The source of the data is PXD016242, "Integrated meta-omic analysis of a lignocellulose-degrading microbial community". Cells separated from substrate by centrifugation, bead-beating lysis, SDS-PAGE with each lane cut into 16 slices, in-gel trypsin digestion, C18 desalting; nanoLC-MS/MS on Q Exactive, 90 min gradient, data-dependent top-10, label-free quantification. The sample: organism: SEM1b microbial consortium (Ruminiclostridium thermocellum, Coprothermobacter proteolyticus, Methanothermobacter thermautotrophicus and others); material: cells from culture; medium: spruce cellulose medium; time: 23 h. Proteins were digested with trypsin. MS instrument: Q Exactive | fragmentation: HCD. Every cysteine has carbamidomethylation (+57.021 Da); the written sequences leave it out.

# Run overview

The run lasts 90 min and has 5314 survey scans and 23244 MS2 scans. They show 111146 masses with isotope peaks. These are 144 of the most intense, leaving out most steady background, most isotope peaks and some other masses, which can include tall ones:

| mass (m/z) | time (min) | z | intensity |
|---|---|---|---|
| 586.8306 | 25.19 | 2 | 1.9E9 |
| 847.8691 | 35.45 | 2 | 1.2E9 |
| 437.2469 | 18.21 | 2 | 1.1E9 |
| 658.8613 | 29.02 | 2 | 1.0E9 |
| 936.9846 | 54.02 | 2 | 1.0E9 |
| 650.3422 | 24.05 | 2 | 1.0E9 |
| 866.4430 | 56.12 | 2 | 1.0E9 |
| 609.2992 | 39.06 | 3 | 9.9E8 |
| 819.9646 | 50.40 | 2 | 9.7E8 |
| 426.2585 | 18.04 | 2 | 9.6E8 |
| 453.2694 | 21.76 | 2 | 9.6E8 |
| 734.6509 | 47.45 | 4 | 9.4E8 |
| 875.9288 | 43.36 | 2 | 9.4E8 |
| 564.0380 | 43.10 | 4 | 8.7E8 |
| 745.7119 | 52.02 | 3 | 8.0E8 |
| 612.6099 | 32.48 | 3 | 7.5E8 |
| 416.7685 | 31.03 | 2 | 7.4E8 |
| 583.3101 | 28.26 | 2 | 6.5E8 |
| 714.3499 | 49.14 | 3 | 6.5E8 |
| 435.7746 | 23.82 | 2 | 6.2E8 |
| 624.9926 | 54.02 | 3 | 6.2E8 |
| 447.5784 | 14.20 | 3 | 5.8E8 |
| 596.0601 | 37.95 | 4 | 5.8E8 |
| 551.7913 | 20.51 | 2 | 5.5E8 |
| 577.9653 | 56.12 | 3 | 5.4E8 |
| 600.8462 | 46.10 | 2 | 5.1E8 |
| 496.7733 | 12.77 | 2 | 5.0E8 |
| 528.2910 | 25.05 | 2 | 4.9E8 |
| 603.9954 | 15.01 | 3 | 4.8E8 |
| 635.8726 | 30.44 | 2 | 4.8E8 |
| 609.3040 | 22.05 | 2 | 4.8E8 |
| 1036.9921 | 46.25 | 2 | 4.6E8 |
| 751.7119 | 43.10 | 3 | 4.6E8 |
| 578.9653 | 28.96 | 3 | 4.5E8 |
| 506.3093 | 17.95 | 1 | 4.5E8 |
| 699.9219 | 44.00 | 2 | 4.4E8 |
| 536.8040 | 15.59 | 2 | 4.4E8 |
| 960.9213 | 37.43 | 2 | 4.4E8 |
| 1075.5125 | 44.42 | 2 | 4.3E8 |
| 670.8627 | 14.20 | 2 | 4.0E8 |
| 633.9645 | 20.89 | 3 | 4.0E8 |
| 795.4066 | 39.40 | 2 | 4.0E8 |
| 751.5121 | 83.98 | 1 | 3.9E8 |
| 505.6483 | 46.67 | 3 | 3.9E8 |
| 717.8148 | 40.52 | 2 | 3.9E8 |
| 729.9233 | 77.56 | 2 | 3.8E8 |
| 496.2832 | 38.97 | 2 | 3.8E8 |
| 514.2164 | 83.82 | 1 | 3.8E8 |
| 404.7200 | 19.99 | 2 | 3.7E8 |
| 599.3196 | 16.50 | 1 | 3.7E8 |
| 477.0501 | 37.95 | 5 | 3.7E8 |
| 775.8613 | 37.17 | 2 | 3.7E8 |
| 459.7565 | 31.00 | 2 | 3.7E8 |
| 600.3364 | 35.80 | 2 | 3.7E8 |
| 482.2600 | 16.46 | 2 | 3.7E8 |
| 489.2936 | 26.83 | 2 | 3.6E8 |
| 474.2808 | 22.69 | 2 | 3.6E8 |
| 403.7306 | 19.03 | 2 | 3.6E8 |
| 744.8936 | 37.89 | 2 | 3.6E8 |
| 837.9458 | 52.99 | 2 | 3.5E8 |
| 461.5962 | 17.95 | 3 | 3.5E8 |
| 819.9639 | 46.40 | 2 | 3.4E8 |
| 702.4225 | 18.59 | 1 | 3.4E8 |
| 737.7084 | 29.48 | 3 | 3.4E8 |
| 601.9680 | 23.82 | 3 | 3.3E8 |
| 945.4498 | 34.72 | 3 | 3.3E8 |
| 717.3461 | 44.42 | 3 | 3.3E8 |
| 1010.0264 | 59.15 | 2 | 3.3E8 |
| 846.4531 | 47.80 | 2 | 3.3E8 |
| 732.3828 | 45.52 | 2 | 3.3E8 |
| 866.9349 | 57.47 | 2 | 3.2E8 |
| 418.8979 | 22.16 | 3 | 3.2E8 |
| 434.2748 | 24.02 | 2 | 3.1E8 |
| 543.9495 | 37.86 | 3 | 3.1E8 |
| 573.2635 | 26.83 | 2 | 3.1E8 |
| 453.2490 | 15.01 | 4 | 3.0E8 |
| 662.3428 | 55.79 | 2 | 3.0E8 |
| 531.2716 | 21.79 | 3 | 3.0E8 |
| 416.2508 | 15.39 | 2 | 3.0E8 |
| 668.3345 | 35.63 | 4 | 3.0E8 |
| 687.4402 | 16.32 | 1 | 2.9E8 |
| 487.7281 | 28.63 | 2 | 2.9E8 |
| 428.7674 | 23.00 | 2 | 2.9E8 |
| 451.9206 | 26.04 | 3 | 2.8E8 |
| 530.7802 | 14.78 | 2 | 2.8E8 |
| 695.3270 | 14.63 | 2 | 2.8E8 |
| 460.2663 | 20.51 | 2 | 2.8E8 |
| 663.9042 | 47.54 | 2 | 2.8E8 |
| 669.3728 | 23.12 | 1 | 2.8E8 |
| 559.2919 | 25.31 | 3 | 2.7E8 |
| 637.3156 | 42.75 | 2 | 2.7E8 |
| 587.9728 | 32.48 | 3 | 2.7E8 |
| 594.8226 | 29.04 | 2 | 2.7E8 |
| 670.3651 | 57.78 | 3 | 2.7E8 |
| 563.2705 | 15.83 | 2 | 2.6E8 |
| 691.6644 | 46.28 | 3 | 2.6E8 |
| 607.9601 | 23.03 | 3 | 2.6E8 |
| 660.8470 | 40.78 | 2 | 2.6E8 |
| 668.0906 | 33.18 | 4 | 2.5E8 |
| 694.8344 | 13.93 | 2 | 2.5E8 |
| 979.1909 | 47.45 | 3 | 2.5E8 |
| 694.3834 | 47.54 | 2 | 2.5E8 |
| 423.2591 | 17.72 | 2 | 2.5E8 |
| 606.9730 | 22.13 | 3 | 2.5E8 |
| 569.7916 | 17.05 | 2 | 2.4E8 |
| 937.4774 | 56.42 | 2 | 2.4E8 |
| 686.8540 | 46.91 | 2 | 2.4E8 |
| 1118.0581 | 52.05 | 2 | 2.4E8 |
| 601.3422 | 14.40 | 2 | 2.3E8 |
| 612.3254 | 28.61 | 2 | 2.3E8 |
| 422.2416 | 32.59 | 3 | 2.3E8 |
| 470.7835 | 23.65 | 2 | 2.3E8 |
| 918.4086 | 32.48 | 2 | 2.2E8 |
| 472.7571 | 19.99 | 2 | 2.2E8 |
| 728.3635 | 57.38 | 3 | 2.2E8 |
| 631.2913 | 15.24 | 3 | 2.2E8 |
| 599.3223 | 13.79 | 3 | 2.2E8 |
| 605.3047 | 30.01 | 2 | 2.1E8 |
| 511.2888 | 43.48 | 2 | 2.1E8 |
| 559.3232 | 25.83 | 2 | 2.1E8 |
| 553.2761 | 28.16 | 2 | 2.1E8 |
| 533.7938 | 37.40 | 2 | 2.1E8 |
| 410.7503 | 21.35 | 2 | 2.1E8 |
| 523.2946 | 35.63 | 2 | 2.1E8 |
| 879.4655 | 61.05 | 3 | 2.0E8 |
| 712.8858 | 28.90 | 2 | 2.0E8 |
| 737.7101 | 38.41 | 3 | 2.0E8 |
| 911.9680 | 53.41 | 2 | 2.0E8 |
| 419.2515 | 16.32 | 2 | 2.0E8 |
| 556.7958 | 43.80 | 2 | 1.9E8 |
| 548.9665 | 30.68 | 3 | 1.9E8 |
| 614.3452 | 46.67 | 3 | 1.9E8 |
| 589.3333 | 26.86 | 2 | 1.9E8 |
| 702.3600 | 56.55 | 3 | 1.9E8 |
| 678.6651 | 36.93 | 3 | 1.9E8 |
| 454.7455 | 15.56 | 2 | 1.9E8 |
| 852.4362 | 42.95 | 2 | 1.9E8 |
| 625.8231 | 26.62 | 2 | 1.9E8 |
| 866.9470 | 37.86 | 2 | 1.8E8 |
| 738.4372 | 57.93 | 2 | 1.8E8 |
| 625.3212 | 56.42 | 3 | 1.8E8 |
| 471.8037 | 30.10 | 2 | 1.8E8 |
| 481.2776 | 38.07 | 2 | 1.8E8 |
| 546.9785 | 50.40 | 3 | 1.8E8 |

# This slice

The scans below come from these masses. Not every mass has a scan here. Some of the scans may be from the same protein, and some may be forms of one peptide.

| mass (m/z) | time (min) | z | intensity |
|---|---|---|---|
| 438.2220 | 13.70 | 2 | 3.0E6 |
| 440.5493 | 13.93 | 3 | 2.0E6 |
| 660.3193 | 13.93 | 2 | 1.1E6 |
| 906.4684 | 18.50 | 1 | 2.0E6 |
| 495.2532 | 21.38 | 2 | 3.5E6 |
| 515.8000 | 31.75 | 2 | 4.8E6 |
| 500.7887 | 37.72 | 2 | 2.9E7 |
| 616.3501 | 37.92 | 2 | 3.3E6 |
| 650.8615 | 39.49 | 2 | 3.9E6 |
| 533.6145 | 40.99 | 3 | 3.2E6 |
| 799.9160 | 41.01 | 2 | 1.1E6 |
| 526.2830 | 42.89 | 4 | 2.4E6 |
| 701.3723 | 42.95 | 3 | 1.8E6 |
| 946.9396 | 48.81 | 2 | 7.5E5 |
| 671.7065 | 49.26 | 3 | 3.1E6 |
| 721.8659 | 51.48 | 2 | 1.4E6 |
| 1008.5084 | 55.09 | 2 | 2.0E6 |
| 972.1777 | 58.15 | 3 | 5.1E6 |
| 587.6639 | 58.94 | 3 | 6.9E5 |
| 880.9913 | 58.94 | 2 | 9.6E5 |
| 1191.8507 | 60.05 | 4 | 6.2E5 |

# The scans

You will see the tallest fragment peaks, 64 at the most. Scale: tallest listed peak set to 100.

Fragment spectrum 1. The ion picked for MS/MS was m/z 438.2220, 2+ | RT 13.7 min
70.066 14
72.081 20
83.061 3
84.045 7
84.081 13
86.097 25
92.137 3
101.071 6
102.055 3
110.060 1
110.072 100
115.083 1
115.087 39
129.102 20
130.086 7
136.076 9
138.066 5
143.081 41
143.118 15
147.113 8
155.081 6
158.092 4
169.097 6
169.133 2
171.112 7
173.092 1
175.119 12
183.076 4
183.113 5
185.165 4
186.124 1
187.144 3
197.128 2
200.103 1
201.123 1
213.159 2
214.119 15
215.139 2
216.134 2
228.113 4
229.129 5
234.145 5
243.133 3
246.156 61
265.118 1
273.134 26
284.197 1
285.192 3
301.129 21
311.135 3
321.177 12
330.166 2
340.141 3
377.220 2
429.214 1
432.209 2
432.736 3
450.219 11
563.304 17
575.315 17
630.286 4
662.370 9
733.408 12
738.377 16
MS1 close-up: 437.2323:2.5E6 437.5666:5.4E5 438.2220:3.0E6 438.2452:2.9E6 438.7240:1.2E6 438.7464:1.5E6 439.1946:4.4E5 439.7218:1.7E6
Peaks accounted for: -
Likeliest peptide: none found

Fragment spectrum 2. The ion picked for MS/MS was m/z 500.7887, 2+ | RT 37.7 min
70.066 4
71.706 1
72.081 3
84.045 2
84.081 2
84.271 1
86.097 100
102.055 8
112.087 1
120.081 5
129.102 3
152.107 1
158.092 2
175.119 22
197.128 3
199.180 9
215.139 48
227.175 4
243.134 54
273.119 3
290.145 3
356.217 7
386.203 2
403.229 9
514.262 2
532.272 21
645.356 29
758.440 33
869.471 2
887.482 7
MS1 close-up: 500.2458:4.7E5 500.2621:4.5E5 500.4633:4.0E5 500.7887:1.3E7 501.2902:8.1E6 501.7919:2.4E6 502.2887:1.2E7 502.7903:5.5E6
Peaks accounted for:
ion	m/z
y1 +R	175.119
y4 +DIE	532.272
y5 +L	645.356
y6 +I	758.440
y7 +E	887.482
b2 +IE	243.134
b3 +I	356.217
y1-NH3	158.092
y4-H2O	514.262
y7-H2O	869.471
a2	215.139
internal IL-CO	199.180
internal IL	227.175
E-H2O immonium	84.045
L/I immonium	86.097
E immonium	102.055
R-NH3 immonium	112.087
Likeliest peptide: IEILDIER
P(correct): 0.85

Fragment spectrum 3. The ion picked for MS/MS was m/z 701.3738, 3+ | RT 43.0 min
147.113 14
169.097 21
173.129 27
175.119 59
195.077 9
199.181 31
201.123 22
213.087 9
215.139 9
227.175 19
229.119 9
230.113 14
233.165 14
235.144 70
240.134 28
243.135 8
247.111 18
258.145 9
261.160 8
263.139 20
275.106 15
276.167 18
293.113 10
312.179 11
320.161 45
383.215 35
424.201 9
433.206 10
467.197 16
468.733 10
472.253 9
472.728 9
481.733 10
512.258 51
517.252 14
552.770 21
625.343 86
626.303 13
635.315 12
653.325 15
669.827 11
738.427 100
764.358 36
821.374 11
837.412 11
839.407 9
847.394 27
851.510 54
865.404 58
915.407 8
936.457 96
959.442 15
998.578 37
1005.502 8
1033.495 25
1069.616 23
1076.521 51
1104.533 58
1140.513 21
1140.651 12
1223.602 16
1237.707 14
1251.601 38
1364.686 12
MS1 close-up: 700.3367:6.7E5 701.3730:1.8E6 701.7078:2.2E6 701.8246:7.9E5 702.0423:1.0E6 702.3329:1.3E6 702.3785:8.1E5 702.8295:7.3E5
Peaks accounted for:
ion	m/z
y1 +R	175.119
y2 +H	312.179
y3 +A	383.215
y4 +E	512.258
y5 +L	625.343
y6 +L	738.427
y7 +L	851.510
y8 +F	998.578
y9 +A	1069.616
y10 +A	1140.651
y11 +P	1237.707
b4	472.253
b5 +Y	635.315
b6 +E	764.358
b7 +T	865.404
b7++	433.206
b8++ +P	481.733
b9 +A	1033.495
b9++	517.252
b10 +A	1104.533
b10++	552.770
b11 +F	1251.601
b11++	626.303
b12 +L	1364.686
b7-H2O	847.394
b7-H2O++	424.201
b8-H2O++	472.728
a7	837.412
a9	1005.502
a11	1223.602
internal PA	169.097
internal LL-CO	199.181
internal EV-CO	201.123
internal LE-CO	215.139
internal LL	227.175
internal EV	229.119
internal FL-CO	233.165
internal VY-CO	235.144
internal PAA	240.134
internal LE	243.135
internal FL	261.160
internal VY	263.139
internal YE	293.113
Likeliest peptide: SREVYETPAAFLLLEAHR
P(correct): 0.99
Source protein: Argininosuccinate synthase (argG, A0A7J4MXW1, Methanothermobacter thermautotrophicus)

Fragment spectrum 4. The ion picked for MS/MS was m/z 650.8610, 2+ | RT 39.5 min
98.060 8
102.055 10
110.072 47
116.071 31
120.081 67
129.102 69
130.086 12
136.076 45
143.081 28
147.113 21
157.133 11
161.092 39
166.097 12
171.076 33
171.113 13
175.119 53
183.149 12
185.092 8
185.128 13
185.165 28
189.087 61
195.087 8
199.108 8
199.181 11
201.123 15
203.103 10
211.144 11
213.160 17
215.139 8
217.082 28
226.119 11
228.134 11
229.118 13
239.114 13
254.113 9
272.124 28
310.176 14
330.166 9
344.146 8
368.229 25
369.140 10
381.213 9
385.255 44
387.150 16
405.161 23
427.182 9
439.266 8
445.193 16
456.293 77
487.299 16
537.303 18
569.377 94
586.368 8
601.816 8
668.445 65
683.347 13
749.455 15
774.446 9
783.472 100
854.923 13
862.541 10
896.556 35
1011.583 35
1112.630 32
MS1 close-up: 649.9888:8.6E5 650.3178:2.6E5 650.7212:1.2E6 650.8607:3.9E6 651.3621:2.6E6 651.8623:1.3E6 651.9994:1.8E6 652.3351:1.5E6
Peaks accounted for:
ion	m/z
y1 +R	175.119
y3 +PI	385.255
y4 +A	456.293
y5 +I	569.377
y6 +V	668.445
y7 +D	783.472
y8 +L	896.556
y9 +D	1011.583
y10 +T	1112.630
b2 +ST	189.087
b4 +TD	405.161
y3-NH3	368.229
y4-NH3	439.266
b2-H2O	171.076
b3-H2O	272.124
b4-H2O	387.150
a2	161.092
internal IA-CO	157.133
internal PI-CO	183.149
internal TT-H2O	185.092
internal IA	185.128
internal VI-CO	185.165
internal DL-CO	201.123
internal TT	203.103
internal PI	211.144
internal VI	213.160
internal TD	217.082
internal DL	229.118
internal TDL	330.166
internal DLD	344.146
internal TDLD	445.193
Likeliest peptide: STTDLDVIAPIR
P(correct): 0.99
Source protein: Argininosuccinate synthase (argG, A0A7J4MXW1, Methanothermobacter thermautotrophicus)

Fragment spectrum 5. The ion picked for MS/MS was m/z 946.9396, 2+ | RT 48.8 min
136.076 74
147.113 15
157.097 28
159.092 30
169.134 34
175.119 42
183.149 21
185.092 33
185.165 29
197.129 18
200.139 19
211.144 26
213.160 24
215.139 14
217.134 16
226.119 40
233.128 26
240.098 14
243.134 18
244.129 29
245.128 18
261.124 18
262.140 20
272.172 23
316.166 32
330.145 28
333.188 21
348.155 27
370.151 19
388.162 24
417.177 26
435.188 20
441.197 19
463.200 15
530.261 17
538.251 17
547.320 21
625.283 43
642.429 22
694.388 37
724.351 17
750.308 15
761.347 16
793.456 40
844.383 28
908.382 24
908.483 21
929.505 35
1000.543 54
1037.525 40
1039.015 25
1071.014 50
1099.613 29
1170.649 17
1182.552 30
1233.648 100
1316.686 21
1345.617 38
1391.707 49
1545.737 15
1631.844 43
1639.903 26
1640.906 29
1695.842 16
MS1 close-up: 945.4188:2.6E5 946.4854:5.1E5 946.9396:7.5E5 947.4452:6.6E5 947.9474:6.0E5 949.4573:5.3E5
Peaks accounted for:
ion	m/z
y1 +K	147.113
y2 +D	262.140
y4 +FE	538.251
y5 +S	625.283
y6 +V	724.351
y10	1182.552
y11 +Y	1345.617
y13 +SL	1545.737
b2 +SP	185.092
b3 +Y	348.155
b4 +S	435.188
y2-H2O	244.129
b3-H2O	330.145
b4-H2O	417.177
b5-H2O	530.261
a2	157.097
Y immonium	136.076
Likeliest peptide: SPYSLYSEEIVSFEDK
P(correct): 0.90
Source protein: Argininosuccinate synthase (argG, A0A7J4MXW1, Methanothermobacter thermautotrophicus)

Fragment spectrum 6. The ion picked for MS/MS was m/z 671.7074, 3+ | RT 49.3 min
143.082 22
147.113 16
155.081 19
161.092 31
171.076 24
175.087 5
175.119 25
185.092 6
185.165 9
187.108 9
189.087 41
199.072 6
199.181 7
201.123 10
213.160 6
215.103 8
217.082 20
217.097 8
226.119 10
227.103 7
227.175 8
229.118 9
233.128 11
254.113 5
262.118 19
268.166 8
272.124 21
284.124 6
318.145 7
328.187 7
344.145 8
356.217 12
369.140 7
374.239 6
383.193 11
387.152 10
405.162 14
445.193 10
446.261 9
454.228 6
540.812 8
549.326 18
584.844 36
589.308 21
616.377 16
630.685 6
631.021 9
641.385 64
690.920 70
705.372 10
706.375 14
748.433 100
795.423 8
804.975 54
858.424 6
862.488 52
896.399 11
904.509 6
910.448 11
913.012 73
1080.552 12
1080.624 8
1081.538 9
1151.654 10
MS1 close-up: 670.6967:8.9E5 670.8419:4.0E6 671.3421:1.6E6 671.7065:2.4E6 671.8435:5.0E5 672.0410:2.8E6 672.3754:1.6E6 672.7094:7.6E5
Against scan 4, the neutral mass is about 712.39 Da heavier. Shared peaks include that scan's b2, b4 and y1.
Peaks accounted for:
ion	m/z
y1 +R	175.119
y5	616.377
y9++	549.326
y10++ +A	584.844
y11++ +I	641.385
y12++ +V	690.920
y13++ +D	748.433
y14++ +L	804.975
y15++ +D	862.488
y16++ +T	913.012
b2 +ST	189.087
b4 +TD	405.162
y9-NH3	1080.624
y9-NH3++	540.812
y10-NH3	1151.654
b2-H2O	171.076
b3-H2O	272.124
b4-H2O	387.152
a2	161.092
internal VI-CO	185.165
internal DV-CO	187.108
internal TD-H2O	199.072
internal DL-CO	201.123
internal VI	213.160
internal DV	215.103
internal TD	217.082
internal DL	229.118
internal LDV	328.187
internal DLD	344.145
internal TDLD	445.193
Likeliest peptide: STTDLDVIAPIRDLNLTR
P(correct): 0.99
Source protein: Argininosuccinate synthase (argG, A0A7J4MXW1, Methanothermobacter thermautotrophicus)

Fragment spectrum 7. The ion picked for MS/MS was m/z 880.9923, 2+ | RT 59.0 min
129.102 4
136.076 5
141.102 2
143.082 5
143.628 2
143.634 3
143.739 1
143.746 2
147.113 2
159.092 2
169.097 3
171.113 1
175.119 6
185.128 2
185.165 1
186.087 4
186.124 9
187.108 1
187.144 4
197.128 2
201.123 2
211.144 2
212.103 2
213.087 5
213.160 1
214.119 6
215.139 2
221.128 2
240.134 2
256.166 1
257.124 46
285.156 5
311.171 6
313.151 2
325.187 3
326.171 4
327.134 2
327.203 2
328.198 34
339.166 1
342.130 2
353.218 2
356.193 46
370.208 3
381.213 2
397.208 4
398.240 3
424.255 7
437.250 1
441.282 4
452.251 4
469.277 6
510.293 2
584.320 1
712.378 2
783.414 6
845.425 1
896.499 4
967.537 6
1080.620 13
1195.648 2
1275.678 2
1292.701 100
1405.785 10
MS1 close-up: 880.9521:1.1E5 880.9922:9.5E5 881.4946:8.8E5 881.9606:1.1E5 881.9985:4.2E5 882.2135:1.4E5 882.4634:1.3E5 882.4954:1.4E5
Peaks accounted for:
ion	m/z
y1 +R	175.119
y3 +YV	437.250
y4 +F	584.320
y5 +Q	712.378
y6 +A	783.414
y7 +I	896.499
y8 +A	967.537
y9 +L	1080.620
y10 +D	1195.648
y11 +P	1292.701
b2 +AA	143.082
b3 +N	257.124
b4 +I	370.208
b5 +V	469.277
y11-NH3	1275.678
b5-NH3	452.251
a5	441.282
internal LA	185.128
internal IV-CO	185.165
internal AN	186.087
internal VP	197.128
internal PD	213.087
internal IV	213.160
internal AIA	256.166
internal PDL	326.171
internal NIV	327.203
internal PDLA	397.208
internal ANIV	398.240
internal NIVP	424.255
internal PDLAI	510.293
Y immonium	136.076
Likeliest peptide: AANIVPDLAIAQFYVR
P(correct): 0.99
Source protein: Peptidase M20 domain-containing protein 2 (SAMN05660923_00269, A0A1H2R1H6, Tepidimicrobium xylanilyticum)

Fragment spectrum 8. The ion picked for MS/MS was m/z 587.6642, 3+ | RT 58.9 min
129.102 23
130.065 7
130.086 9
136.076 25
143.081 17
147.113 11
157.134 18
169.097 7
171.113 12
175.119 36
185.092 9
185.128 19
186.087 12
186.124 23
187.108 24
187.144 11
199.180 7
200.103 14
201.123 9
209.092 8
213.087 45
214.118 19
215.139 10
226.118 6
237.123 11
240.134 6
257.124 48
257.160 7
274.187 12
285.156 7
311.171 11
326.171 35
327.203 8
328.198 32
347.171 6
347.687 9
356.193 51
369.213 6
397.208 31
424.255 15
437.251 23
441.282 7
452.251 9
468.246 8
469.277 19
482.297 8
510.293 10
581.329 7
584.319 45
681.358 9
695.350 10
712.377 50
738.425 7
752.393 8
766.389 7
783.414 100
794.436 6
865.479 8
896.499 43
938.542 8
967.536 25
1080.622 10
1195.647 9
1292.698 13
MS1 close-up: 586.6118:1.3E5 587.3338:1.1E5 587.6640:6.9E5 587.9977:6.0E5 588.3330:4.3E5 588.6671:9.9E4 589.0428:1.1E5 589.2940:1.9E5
Same neutral mass as scan 7, at another charge and at about the same time. Shared peaks include scan 7's y4, y5, y6, y7, y8, y9, y10 and y11.
Peaks accounted for:
ion	m/z
y1 +R	175.119
y2 +V	274.187
y3 +Y	437.251
y4 +F	584.319
y5 +Q	712.377
y6 +A	783.414
y7 +I	896.499
y8 +A	967.536
y9 +L	1080.622
y10 +D	1195.647
y11 +P	1292.698
b2 +AA	143.081
b3 +N	257.124
b5 +IV	469.277
b7 +PD	681.358
b8 +L	794.436
b9 +A	865.479
y2-NH3	257.160
y5-NH3	695.350
y6-NH3	766.389
b5-NH3	452.251
a5	441.282
internal LA-CO	157.134
internal PD-CO	185.092
internal LA	185.128
internal AN	186.087
internal AQ	200.103
internal PD	213.087
internal PDL	326.171
internal NIV	327.203
internal AQF	347.171
internal PDLA	397.208
internal NIVP	424.255
internal PDLAI	510.293
internal PDLAIA	581.329
Y immonium	136.076
Likeliest peptide: AANIVPDLAIAQFYVR
P(correct): 0.98
Source protein: Peptidase M20 domain-containing protein 2 (SAMN05660923_00269, A0A1H2R1H6, Tepidimicrobium xylanilyticum)

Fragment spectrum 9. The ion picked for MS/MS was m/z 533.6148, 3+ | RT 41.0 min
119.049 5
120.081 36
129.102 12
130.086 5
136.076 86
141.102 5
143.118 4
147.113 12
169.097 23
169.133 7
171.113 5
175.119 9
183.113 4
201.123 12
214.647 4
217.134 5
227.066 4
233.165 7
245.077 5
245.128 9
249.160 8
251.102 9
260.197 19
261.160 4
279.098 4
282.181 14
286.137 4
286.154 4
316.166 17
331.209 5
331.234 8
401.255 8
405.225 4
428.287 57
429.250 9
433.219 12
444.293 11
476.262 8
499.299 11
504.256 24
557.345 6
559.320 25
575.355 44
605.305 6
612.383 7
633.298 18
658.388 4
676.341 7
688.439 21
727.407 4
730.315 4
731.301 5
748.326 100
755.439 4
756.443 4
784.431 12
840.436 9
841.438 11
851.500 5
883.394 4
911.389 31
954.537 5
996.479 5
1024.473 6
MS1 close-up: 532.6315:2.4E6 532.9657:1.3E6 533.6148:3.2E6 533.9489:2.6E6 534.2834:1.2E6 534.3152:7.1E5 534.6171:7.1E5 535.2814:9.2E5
Peaks accounted for:
ion	m/z
y1 +K	147.113
y2 +I	260.197
y3 +A	331.234
y4 +P	428.287
y4++	214.647
y5 +F	575.355
y6 +I	688.439
y7 +Y	851.500
b2 +RE	286.154
b3 +F	433.219
b4 +A	504.256
b5 +E	633.298
b6 +D	748.326
b7 +Y	911.389
b8 +I	1024.473
y1-H2O	129.102
y1-NH3	130.086
b6-H2O	730.315
b6-NH3	731.301
a3	405.225
a4	476.262
a5	605.305
a7	883.394
a8	996.479
internal PA-CO	141.102
internal PA	169.097
internal FP-CO	217.134
internal ED-H2O	227.066
internal IF-CO	233.165
internal ED	245.077
internal FP	245.128
internal DY-CO	251.102
internal IF	261.160
internal DY	279.098
internal PAI	282.181
internal FPA	316.166
internal IFPA	429.250
F immonium	120.081
Y immonium	136.076
Likeliest peptide: REFAEDYIFPAIK
P(correct): 0.99
Source protein: Argininosuccinate synthase (argG, A0A7J4MXW1, Methanothermobacter thermautotrophicus)

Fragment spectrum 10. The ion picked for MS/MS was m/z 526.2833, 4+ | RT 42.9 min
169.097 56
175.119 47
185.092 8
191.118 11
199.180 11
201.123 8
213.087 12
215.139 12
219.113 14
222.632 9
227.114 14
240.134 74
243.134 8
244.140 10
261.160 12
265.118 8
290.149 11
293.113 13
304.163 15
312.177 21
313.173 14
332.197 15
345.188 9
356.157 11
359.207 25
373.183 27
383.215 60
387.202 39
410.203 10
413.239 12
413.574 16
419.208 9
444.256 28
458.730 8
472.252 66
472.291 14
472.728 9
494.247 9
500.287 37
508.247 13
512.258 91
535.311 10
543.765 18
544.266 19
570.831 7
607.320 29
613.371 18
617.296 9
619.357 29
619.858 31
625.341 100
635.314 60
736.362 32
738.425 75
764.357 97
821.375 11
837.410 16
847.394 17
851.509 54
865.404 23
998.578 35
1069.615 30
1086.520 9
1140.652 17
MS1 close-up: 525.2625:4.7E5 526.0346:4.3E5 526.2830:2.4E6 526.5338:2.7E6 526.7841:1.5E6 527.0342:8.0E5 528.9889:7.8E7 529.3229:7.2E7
Same neutral mass as scan 3, in a different charge state and at about the same time. Shared peaks include scan 3's y3, y4, y5, y6, y7, y8, y9 and y10.
Peaks accounted for:
ion	m/z
y1 +R	175.119
y2 +H	312.177
y3 +A	383.215
y4 +E	512.258
y5 +L	625.341
y5++	313.173
y6 +L	738.425
y7 +L	851.509
y8 +F	998.578
y9 +A	1069.615
y9++	535.311
y10 +A	1140.652
y10++	570.831
y11++ +P	619.357
y11+++	413.239
b2 +SR	244.140
b3 +E	373.183
b4 +V	472.252
b5 +Y	635.314
b6 +E	764.357
b7 +T	865.404
y4-H2O	494.247
b2-NH3	227.114
b3-NH3	356.157
b7-H2O	847.394
b8-H2O++	472.728
b9-H2O++	508.247
b10-H2O	1086.520
b10-H2O++	543.765
a3	345.188
a4	444.256
a5	607.320
a6	736.362
a7	837.410
internal PA	169.097
internal AF-CO	191.118
internal LE-CO	215.139
internal AF	219.113
internal PAA	240.134
internal LE	243.134
internal FL	261.160
internal YE-CO	265.118
internal AAF	290.149
internal YE	293.113
internal AFL	332.197
internal PAAF	387.202
internal PAAFL	500.287
internal PAAFLL	613.371
y11+++ 13C	413.574
b10-H2O++ 13C	544.266
y11++ 13C	619.858
Likeliest peptide: SREVYETPAAFLLLEAHR
P(correct): 0.99
Source protein: Argininosuccinate synthase (argG, A0A7J4MXW1, Methanothermobacter thermautotrophicus)

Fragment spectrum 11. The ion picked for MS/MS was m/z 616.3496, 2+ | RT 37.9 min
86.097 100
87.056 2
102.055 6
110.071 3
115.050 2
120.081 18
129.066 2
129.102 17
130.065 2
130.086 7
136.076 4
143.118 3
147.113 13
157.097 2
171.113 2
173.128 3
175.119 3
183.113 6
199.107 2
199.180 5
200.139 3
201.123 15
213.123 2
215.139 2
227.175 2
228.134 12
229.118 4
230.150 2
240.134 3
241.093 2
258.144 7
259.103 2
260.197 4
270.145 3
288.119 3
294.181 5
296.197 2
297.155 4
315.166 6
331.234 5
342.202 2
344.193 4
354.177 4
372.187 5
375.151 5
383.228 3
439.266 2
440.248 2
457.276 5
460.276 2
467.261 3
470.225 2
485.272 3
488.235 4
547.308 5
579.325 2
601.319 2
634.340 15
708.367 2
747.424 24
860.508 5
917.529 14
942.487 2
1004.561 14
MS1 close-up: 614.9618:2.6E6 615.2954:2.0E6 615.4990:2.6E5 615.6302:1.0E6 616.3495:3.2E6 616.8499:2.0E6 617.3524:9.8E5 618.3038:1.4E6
Peaks accounted for:
ion	m/z
y1 +R	175.119
y6	747.424
y7 +I	860.508
b2 +KE	258.144
b3 +N	372.187
b4 +I	485.272
b2-H2O	240.134
b3-H2O	354.177
b4-H2O	467.261
a2	230.150
a3	344.193
a4	457.276
internal VT-CO	173.128
internal VT-H2O	183.113
internal NI-CO	200.139
internal VT	201.123
internal NI	228.134
L/I immonium	86.097
N immonium	87.056
E immonium	102.055
Likeliest peptide: KENIVTMQIR
P(correct): 0.95
Source protein: Transcobalamin-like C-terminal domain-containing protein (SAMN05660923_01309, A0A1H2WPX6, Tepidimicrobium xylanilyticum)

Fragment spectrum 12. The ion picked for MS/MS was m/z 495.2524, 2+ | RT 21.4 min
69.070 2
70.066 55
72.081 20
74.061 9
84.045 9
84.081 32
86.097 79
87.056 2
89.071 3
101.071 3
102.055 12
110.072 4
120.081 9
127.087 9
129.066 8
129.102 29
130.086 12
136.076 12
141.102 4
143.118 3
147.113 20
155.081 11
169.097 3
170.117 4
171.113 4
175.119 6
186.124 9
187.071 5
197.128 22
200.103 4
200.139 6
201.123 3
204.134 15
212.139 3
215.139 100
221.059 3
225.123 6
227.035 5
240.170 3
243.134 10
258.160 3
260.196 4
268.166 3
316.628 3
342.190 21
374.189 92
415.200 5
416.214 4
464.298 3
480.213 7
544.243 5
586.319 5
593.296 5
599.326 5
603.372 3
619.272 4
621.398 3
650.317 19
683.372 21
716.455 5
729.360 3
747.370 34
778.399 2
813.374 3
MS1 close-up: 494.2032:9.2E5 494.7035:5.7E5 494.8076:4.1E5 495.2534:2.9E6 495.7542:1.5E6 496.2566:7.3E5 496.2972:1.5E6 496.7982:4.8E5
Peaks accounted for:
ion	m/z
y1 +K	147.113
y2 +G	204.134
y4 +M[Oxidation]E	480.213
y5 +I	593.296
y6 +G	650.317
y7 +P	747.370
y7++	374.189
b2 +EI	243.134
y1-H2O	129.102
y1-NH3	130.086
y2-H2O	186.124
y4-CH4SO	416.214
y6-CH4SO	586.319
y7-CH4SO	683.372
y7-H2O	729.360
y7-CH4SO++	342.190
b2-H2O	225.123
a1	102.055
a2	215.139
internal PG-CO	127.087
internal GI-CO	143.118
internal PG	155.081
internal GI	171.113
internal EG	187.071
internal IPG	268.166
internal PGIM[Oxidation]	415.200
internal PGIM[Oxidation]E	544.243
P immonium	70.066
E-H2O immonium	84.045
K-NH3 immonium	84.081
L/I immonium	86.097
Likeliest peptide: EIPGIM[Oxidation]EGK
P(correct): 0.99
Source protein: Putative K(+)-stimulated pyrophosphate-energized sodium pump (hppA, A0A1H3A186, Tepidimicrobium xylanilyticum)

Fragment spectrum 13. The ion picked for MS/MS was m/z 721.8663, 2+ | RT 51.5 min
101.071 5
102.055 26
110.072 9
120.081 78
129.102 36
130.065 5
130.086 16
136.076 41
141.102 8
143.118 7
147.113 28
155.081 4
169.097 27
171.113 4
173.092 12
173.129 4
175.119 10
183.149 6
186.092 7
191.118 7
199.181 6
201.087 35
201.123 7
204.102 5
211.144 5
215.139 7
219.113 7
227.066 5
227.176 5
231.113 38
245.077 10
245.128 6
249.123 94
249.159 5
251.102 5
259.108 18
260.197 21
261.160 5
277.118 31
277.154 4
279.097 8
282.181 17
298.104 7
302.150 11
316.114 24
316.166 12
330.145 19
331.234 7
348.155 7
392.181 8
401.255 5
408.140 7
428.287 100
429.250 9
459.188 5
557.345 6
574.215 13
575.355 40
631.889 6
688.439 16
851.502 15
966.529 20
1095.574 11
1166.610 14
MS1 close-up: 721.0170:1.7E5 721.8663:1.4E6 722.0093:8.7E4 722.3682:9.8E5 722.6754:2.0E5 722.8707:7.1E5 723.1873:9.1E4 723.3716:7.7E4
Relative to scan 9, this peptide measures about 156.10 Da lighter. Shared peaks include that scan's y1, y2, y3, y4, y5, y6 and y7. Shifted by that mass: that scan's b3 to 277.118 (b2 here), b4 to 348.155 (b3 here).
Peaks accounted for:
ion	m/z
y1 +K	147.113
y2 +I	260.197
y3 +A	331.234
y4 +P	428.287
y5 +F	575.355
y6 +I	688.439
y7 +Y	851.502
y8 +D	966.529
y9 +E	1095.574
y10 +A	1166.610
b2 +EF	277.118
b3 +A	348.155
y1-H2O	129.102
y1-NH3	130.086
b2-H2O	259.108
b3-H2O	330.145
b4-H2O	459.188
b5-H2O	574.215
a1	102.055
a2	249.123
internal PA-CO	141.102
internal PA	169.097
internal AE-CO	173.092
internal FA-CO	191.118
internal AE	201.087
internal FA	219.113
internal ED-H2O	227.066
internal ED	245.077
internal FP	245.128
internal YI-CO	249.159
internal DY-CO	251.102
internal IF	261.160
internal YI	277.154
internal DY	279.097
internal PAI	282.181
internal AED-H2O	298.104
internal AED	316.114
internal FPA	316.166
internal DYI	392.181
internal EDY	408.140
internal IFPA	429.250
F immonium	120.081
Y immonium	136.076
Likeliest peptide: EFAEDYIFPAIK
P(correct): 0.99
Source protein: Argininosuccinate synthase (argG, A0A7J4MXW1, Methanothermobacter thermautotrophicus)

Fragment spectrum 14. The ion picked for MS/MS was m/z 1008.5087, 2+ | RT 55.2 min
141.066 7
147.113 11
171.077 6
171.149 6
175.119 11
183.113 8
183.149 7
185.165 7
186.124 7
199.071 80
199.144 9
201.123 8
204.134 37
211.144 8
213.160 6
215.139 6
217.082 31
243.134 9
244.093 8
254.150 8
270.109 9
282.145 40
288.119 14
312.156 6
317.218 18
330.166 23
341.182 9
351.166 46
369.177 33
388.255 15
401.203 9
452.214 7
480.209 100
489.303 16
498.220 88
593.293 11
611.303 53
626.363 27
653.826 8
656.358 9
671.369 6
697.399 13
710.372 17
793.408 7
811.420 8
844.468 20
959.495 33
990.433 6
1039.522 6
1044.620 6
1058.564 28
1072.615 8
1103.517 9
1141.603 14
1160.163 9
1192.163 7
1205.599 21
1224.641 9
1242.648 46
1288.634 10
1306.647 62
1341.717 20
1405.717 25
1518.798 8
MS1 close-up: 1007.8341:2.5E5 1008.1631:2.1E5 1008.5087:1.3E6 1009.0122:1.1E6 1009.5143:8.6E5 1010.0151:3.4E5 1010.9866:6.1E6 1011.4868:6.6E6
Peaks accounted for: -
Likeliest peptide: unknown

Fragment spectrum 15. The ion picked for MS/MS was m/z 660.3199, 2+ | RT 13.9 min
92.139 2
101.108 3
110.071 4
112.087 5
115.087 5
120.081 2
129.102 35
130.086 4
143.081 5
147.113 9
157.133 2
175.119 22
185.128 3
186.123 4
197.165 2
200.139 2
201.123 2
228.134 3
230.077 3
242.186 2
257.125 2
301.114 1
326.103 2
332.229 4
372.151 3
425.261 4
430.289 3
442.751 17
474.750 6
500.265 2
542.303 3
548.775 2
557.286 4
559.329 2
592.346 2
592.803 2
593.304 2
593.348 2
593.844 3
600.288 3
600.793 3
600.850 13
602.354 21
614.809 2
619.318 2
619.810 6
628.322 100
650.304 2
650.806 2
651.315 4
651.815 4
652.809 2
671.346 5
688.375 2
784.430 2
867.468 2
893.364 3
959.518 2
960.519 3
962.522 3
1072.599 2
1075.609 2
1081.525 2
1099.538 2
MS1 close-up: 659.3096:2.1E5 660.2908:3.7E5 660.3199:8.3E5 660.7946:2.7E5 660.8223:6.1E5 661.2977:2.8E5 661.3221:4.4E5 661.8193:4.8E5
Peaks accounted for:
ion	m/z
y1 +R	175.119
y3 +VR	430.289
y4 +E	559.329
y5 +E	688.375
y7++ +M[Oxidation]I	474.750
b2 +AA	143.081
b3 +N	257.125
b4 +D	372.151
y4-NH3	542.303
y5-NH3	671.346
y6-NH3	784.430
y7-CH4SO++	442.751
b10-CH4SO	1081.525
a2	115.087
parent-CH4SO++	628.322
parent-H2O++	651.315
parent-NH3++	651.815
R-NH3 immonium	112.087
Likeliest peptide: AANDM[Oxidation]IEEVRR
P(correct): 0.90
Source protein: Putative K(+)-stimulated pyrophosphate-energized sodium pump (hppA, A0A1H3A186, Tepidimicrobium xylanilyticum)

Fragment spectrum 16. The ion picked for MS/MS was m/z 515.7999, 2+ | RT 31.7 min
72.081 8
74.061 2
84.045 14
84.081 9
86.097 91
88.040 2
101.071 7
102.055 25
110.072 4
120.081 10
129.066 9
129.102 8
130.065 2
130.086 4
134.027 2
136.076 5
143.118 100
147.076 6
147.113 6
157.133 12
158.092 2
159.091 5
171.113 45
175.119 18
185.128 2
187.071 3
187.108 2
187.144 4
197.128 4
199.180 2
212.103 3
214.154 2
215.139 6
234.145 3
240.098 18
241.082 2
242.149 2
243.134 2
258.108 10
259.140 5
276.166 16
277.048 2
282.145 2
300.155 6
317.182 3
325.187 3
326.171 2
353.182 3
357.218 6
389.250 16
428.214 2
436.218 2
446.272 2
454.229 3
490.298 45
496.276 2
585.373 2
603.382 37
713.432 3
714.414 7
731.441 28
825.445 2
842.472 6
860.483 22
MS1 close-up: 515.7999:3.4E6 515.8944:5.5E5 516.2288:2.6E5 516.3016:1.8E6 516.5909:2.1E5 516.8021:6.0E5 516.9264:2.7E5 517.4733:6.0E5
Peaks accounted for:
ion	m/z
y1 +R	175.119
y2 +T	276.166
y3 +L	389.250
y4 +T	490.298
y5 +L	603.382
y6 +Q	731.441
y7 +E	860.483
b2 +GL	171.113
b3 +E	300.155
b4 +Q	428.214
y1-NH3	158.092
y2-NH3	259.140
y5-H2O	585.373
y6-H2O	713.432
y6-NH3	714.414
y6-H2O++	357.218
y7-H2O	842.472
b3-H2O	282.145
a2	143.118
internal LT-CO	187.144
internal LT-H2O	197.128
internal QL-CO	214.154
internal LT	215.139
internal EQ-H2O	240.098
internal QL	242.149
internal LE	243.134
internal EQ	258.108
T immonium	74.061
E-H2O immonium	84.045
L/I immonium	86.097
Q immonium	101.071
E immonium	102.055
Likeliest peptide: GLEQLTLTR
P(correct): 0.99
Source protein: Argininosuccinate synthase (argG, A0A7J4MXW1, Methanothermobacter thermautotrophicus)

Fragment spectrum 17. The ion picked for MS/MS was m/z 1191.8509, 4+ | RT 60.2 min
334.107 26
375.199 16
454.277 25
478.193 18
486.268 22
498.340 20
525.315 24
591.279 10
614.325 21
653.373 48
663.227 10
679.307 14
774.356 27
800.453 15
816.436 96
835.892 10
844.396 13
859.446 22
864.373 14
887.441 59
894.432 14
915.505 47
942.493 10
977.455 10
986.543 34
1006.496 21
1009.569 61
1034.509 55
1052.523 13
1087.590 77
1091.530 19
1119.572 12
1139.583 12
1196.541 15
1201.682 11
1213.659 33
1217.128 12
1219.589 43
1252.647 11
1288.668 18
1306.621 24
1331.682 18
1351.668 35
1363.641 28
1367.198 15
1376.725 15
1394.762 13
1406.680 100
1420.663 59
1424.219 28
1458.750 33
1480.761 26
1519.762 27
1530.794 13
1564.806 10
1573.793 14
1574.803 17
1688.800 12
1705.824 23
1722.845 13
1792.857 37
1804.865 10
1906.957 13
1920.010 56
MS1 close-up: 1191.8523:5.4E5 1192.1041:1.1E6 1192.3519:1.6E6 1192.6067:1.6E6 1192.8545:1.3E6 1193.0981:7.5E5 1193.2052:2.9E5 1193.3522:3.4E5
Peaks accounted for: -
Likeliest peptide: unassigned

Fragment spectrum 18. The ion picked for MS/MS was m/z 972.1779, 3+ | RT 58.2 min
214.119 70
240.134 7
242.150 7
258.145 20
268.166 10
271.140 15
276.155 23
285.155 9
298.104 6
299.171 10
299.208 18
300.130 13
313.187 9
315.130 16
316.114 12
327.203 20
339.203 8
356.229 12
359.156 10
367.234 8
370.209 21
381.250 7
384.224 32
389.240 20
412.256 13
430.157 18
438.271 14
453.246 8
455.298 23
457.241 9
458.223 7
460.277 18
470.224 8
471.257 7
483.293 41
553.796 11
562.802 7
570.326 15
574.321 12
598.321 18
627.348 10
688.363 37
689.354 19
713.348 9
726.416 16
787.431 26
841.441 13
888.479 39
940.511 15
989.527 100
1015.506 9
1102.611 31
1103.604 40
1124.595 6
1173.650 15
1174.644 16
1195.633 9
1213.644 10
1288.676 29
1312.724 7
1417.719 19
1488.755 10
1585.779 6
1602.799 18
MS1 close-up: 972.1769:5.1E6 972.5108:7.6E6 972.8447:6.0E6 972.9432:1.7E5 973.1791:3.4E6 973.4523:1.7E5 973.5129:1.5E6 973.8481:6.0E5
Peaks accounted for: -
Likeliest peptide: unassigned

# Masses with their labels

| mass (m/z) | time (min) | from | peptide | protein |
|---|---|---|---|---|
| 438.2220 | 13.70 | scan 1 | unknown | - |
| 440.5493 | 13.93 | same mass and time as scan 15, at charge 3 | AANDM[Oxidation]IEEVRR | hppA |
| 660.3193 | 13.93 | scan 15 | AANDM[Oxidation]IEEVRR | hppA |
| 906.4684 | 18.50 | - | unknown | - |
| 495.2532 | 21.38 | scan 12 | EIPGIM[Oxidation]EGK | hppA |
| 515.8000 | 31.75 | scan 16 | GLEQLTLTR | argG |
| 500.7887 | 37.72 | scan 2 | IEILDIER | - |
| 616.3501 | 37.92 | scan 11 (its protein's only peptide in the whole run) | KENIVTMQIR | Transcobalamin-like C-terminal domain-containing protein (A0A1H2WPX6) (rests on one peptide) |
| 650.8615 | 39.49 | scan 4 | STTDLDVIAPIR | argG |
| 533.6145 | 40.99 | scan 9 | REFAEDYIFPAIK | argG |
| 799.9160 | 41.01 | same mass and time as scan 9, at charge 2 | REFAEDYIFPAIK | argG |
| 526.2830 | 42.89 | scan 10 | SREVYETPAAFLLLEAHR | argG |
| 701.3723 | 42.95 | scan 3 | SREVYETPAAFLLLEAHR | argG |
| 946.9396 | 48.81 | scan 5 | SPYSLYSEEIVSFEDK | argG |
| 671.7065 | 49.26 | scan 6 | STTDLDVIAPIRDLNLTR | argG |
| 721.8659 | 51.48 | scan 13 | EFAEDYIFPAIK | argG |
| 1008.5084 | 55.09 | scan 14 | unknown | - |
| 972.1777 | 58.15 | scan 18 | unknown | - |
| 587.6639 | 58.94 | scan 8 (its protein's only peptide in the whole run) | AANIVPDLAIAQFYVR | Peptidase M20 domain-containing protein 2 (A0A1H2R1H6) (rests on one peptide) |
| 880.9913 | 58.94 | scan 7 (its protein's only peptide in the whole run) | AANIVPDLAIAQFYVR | Peptidase M20 domain-containing protein 2 (A0A1H2R1H6) (rests on one peptide) |
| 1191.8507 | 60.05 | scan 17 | unknown | - |

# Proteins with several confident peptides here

- Scans 3, 4, 5, 6, 9, 10, 13 and 16: 7 peptides of Argininosuccinate synthase (argG, A0A7J4MXW1, Methanothermobacter thermautotrophicus). These scans cover residues 65-77, 132-149, 263-289 and 350-365 of its 394 residues.
- Scans 12 and 15: 2 peptides of Putative K(+)-stimulated pyrophosphate-energized sodium pump (hppA, A0A1H3A186, Tepidimicrobium xylanilyticum). These scans cover residues 513-523 and 527-535 of its 662 residues.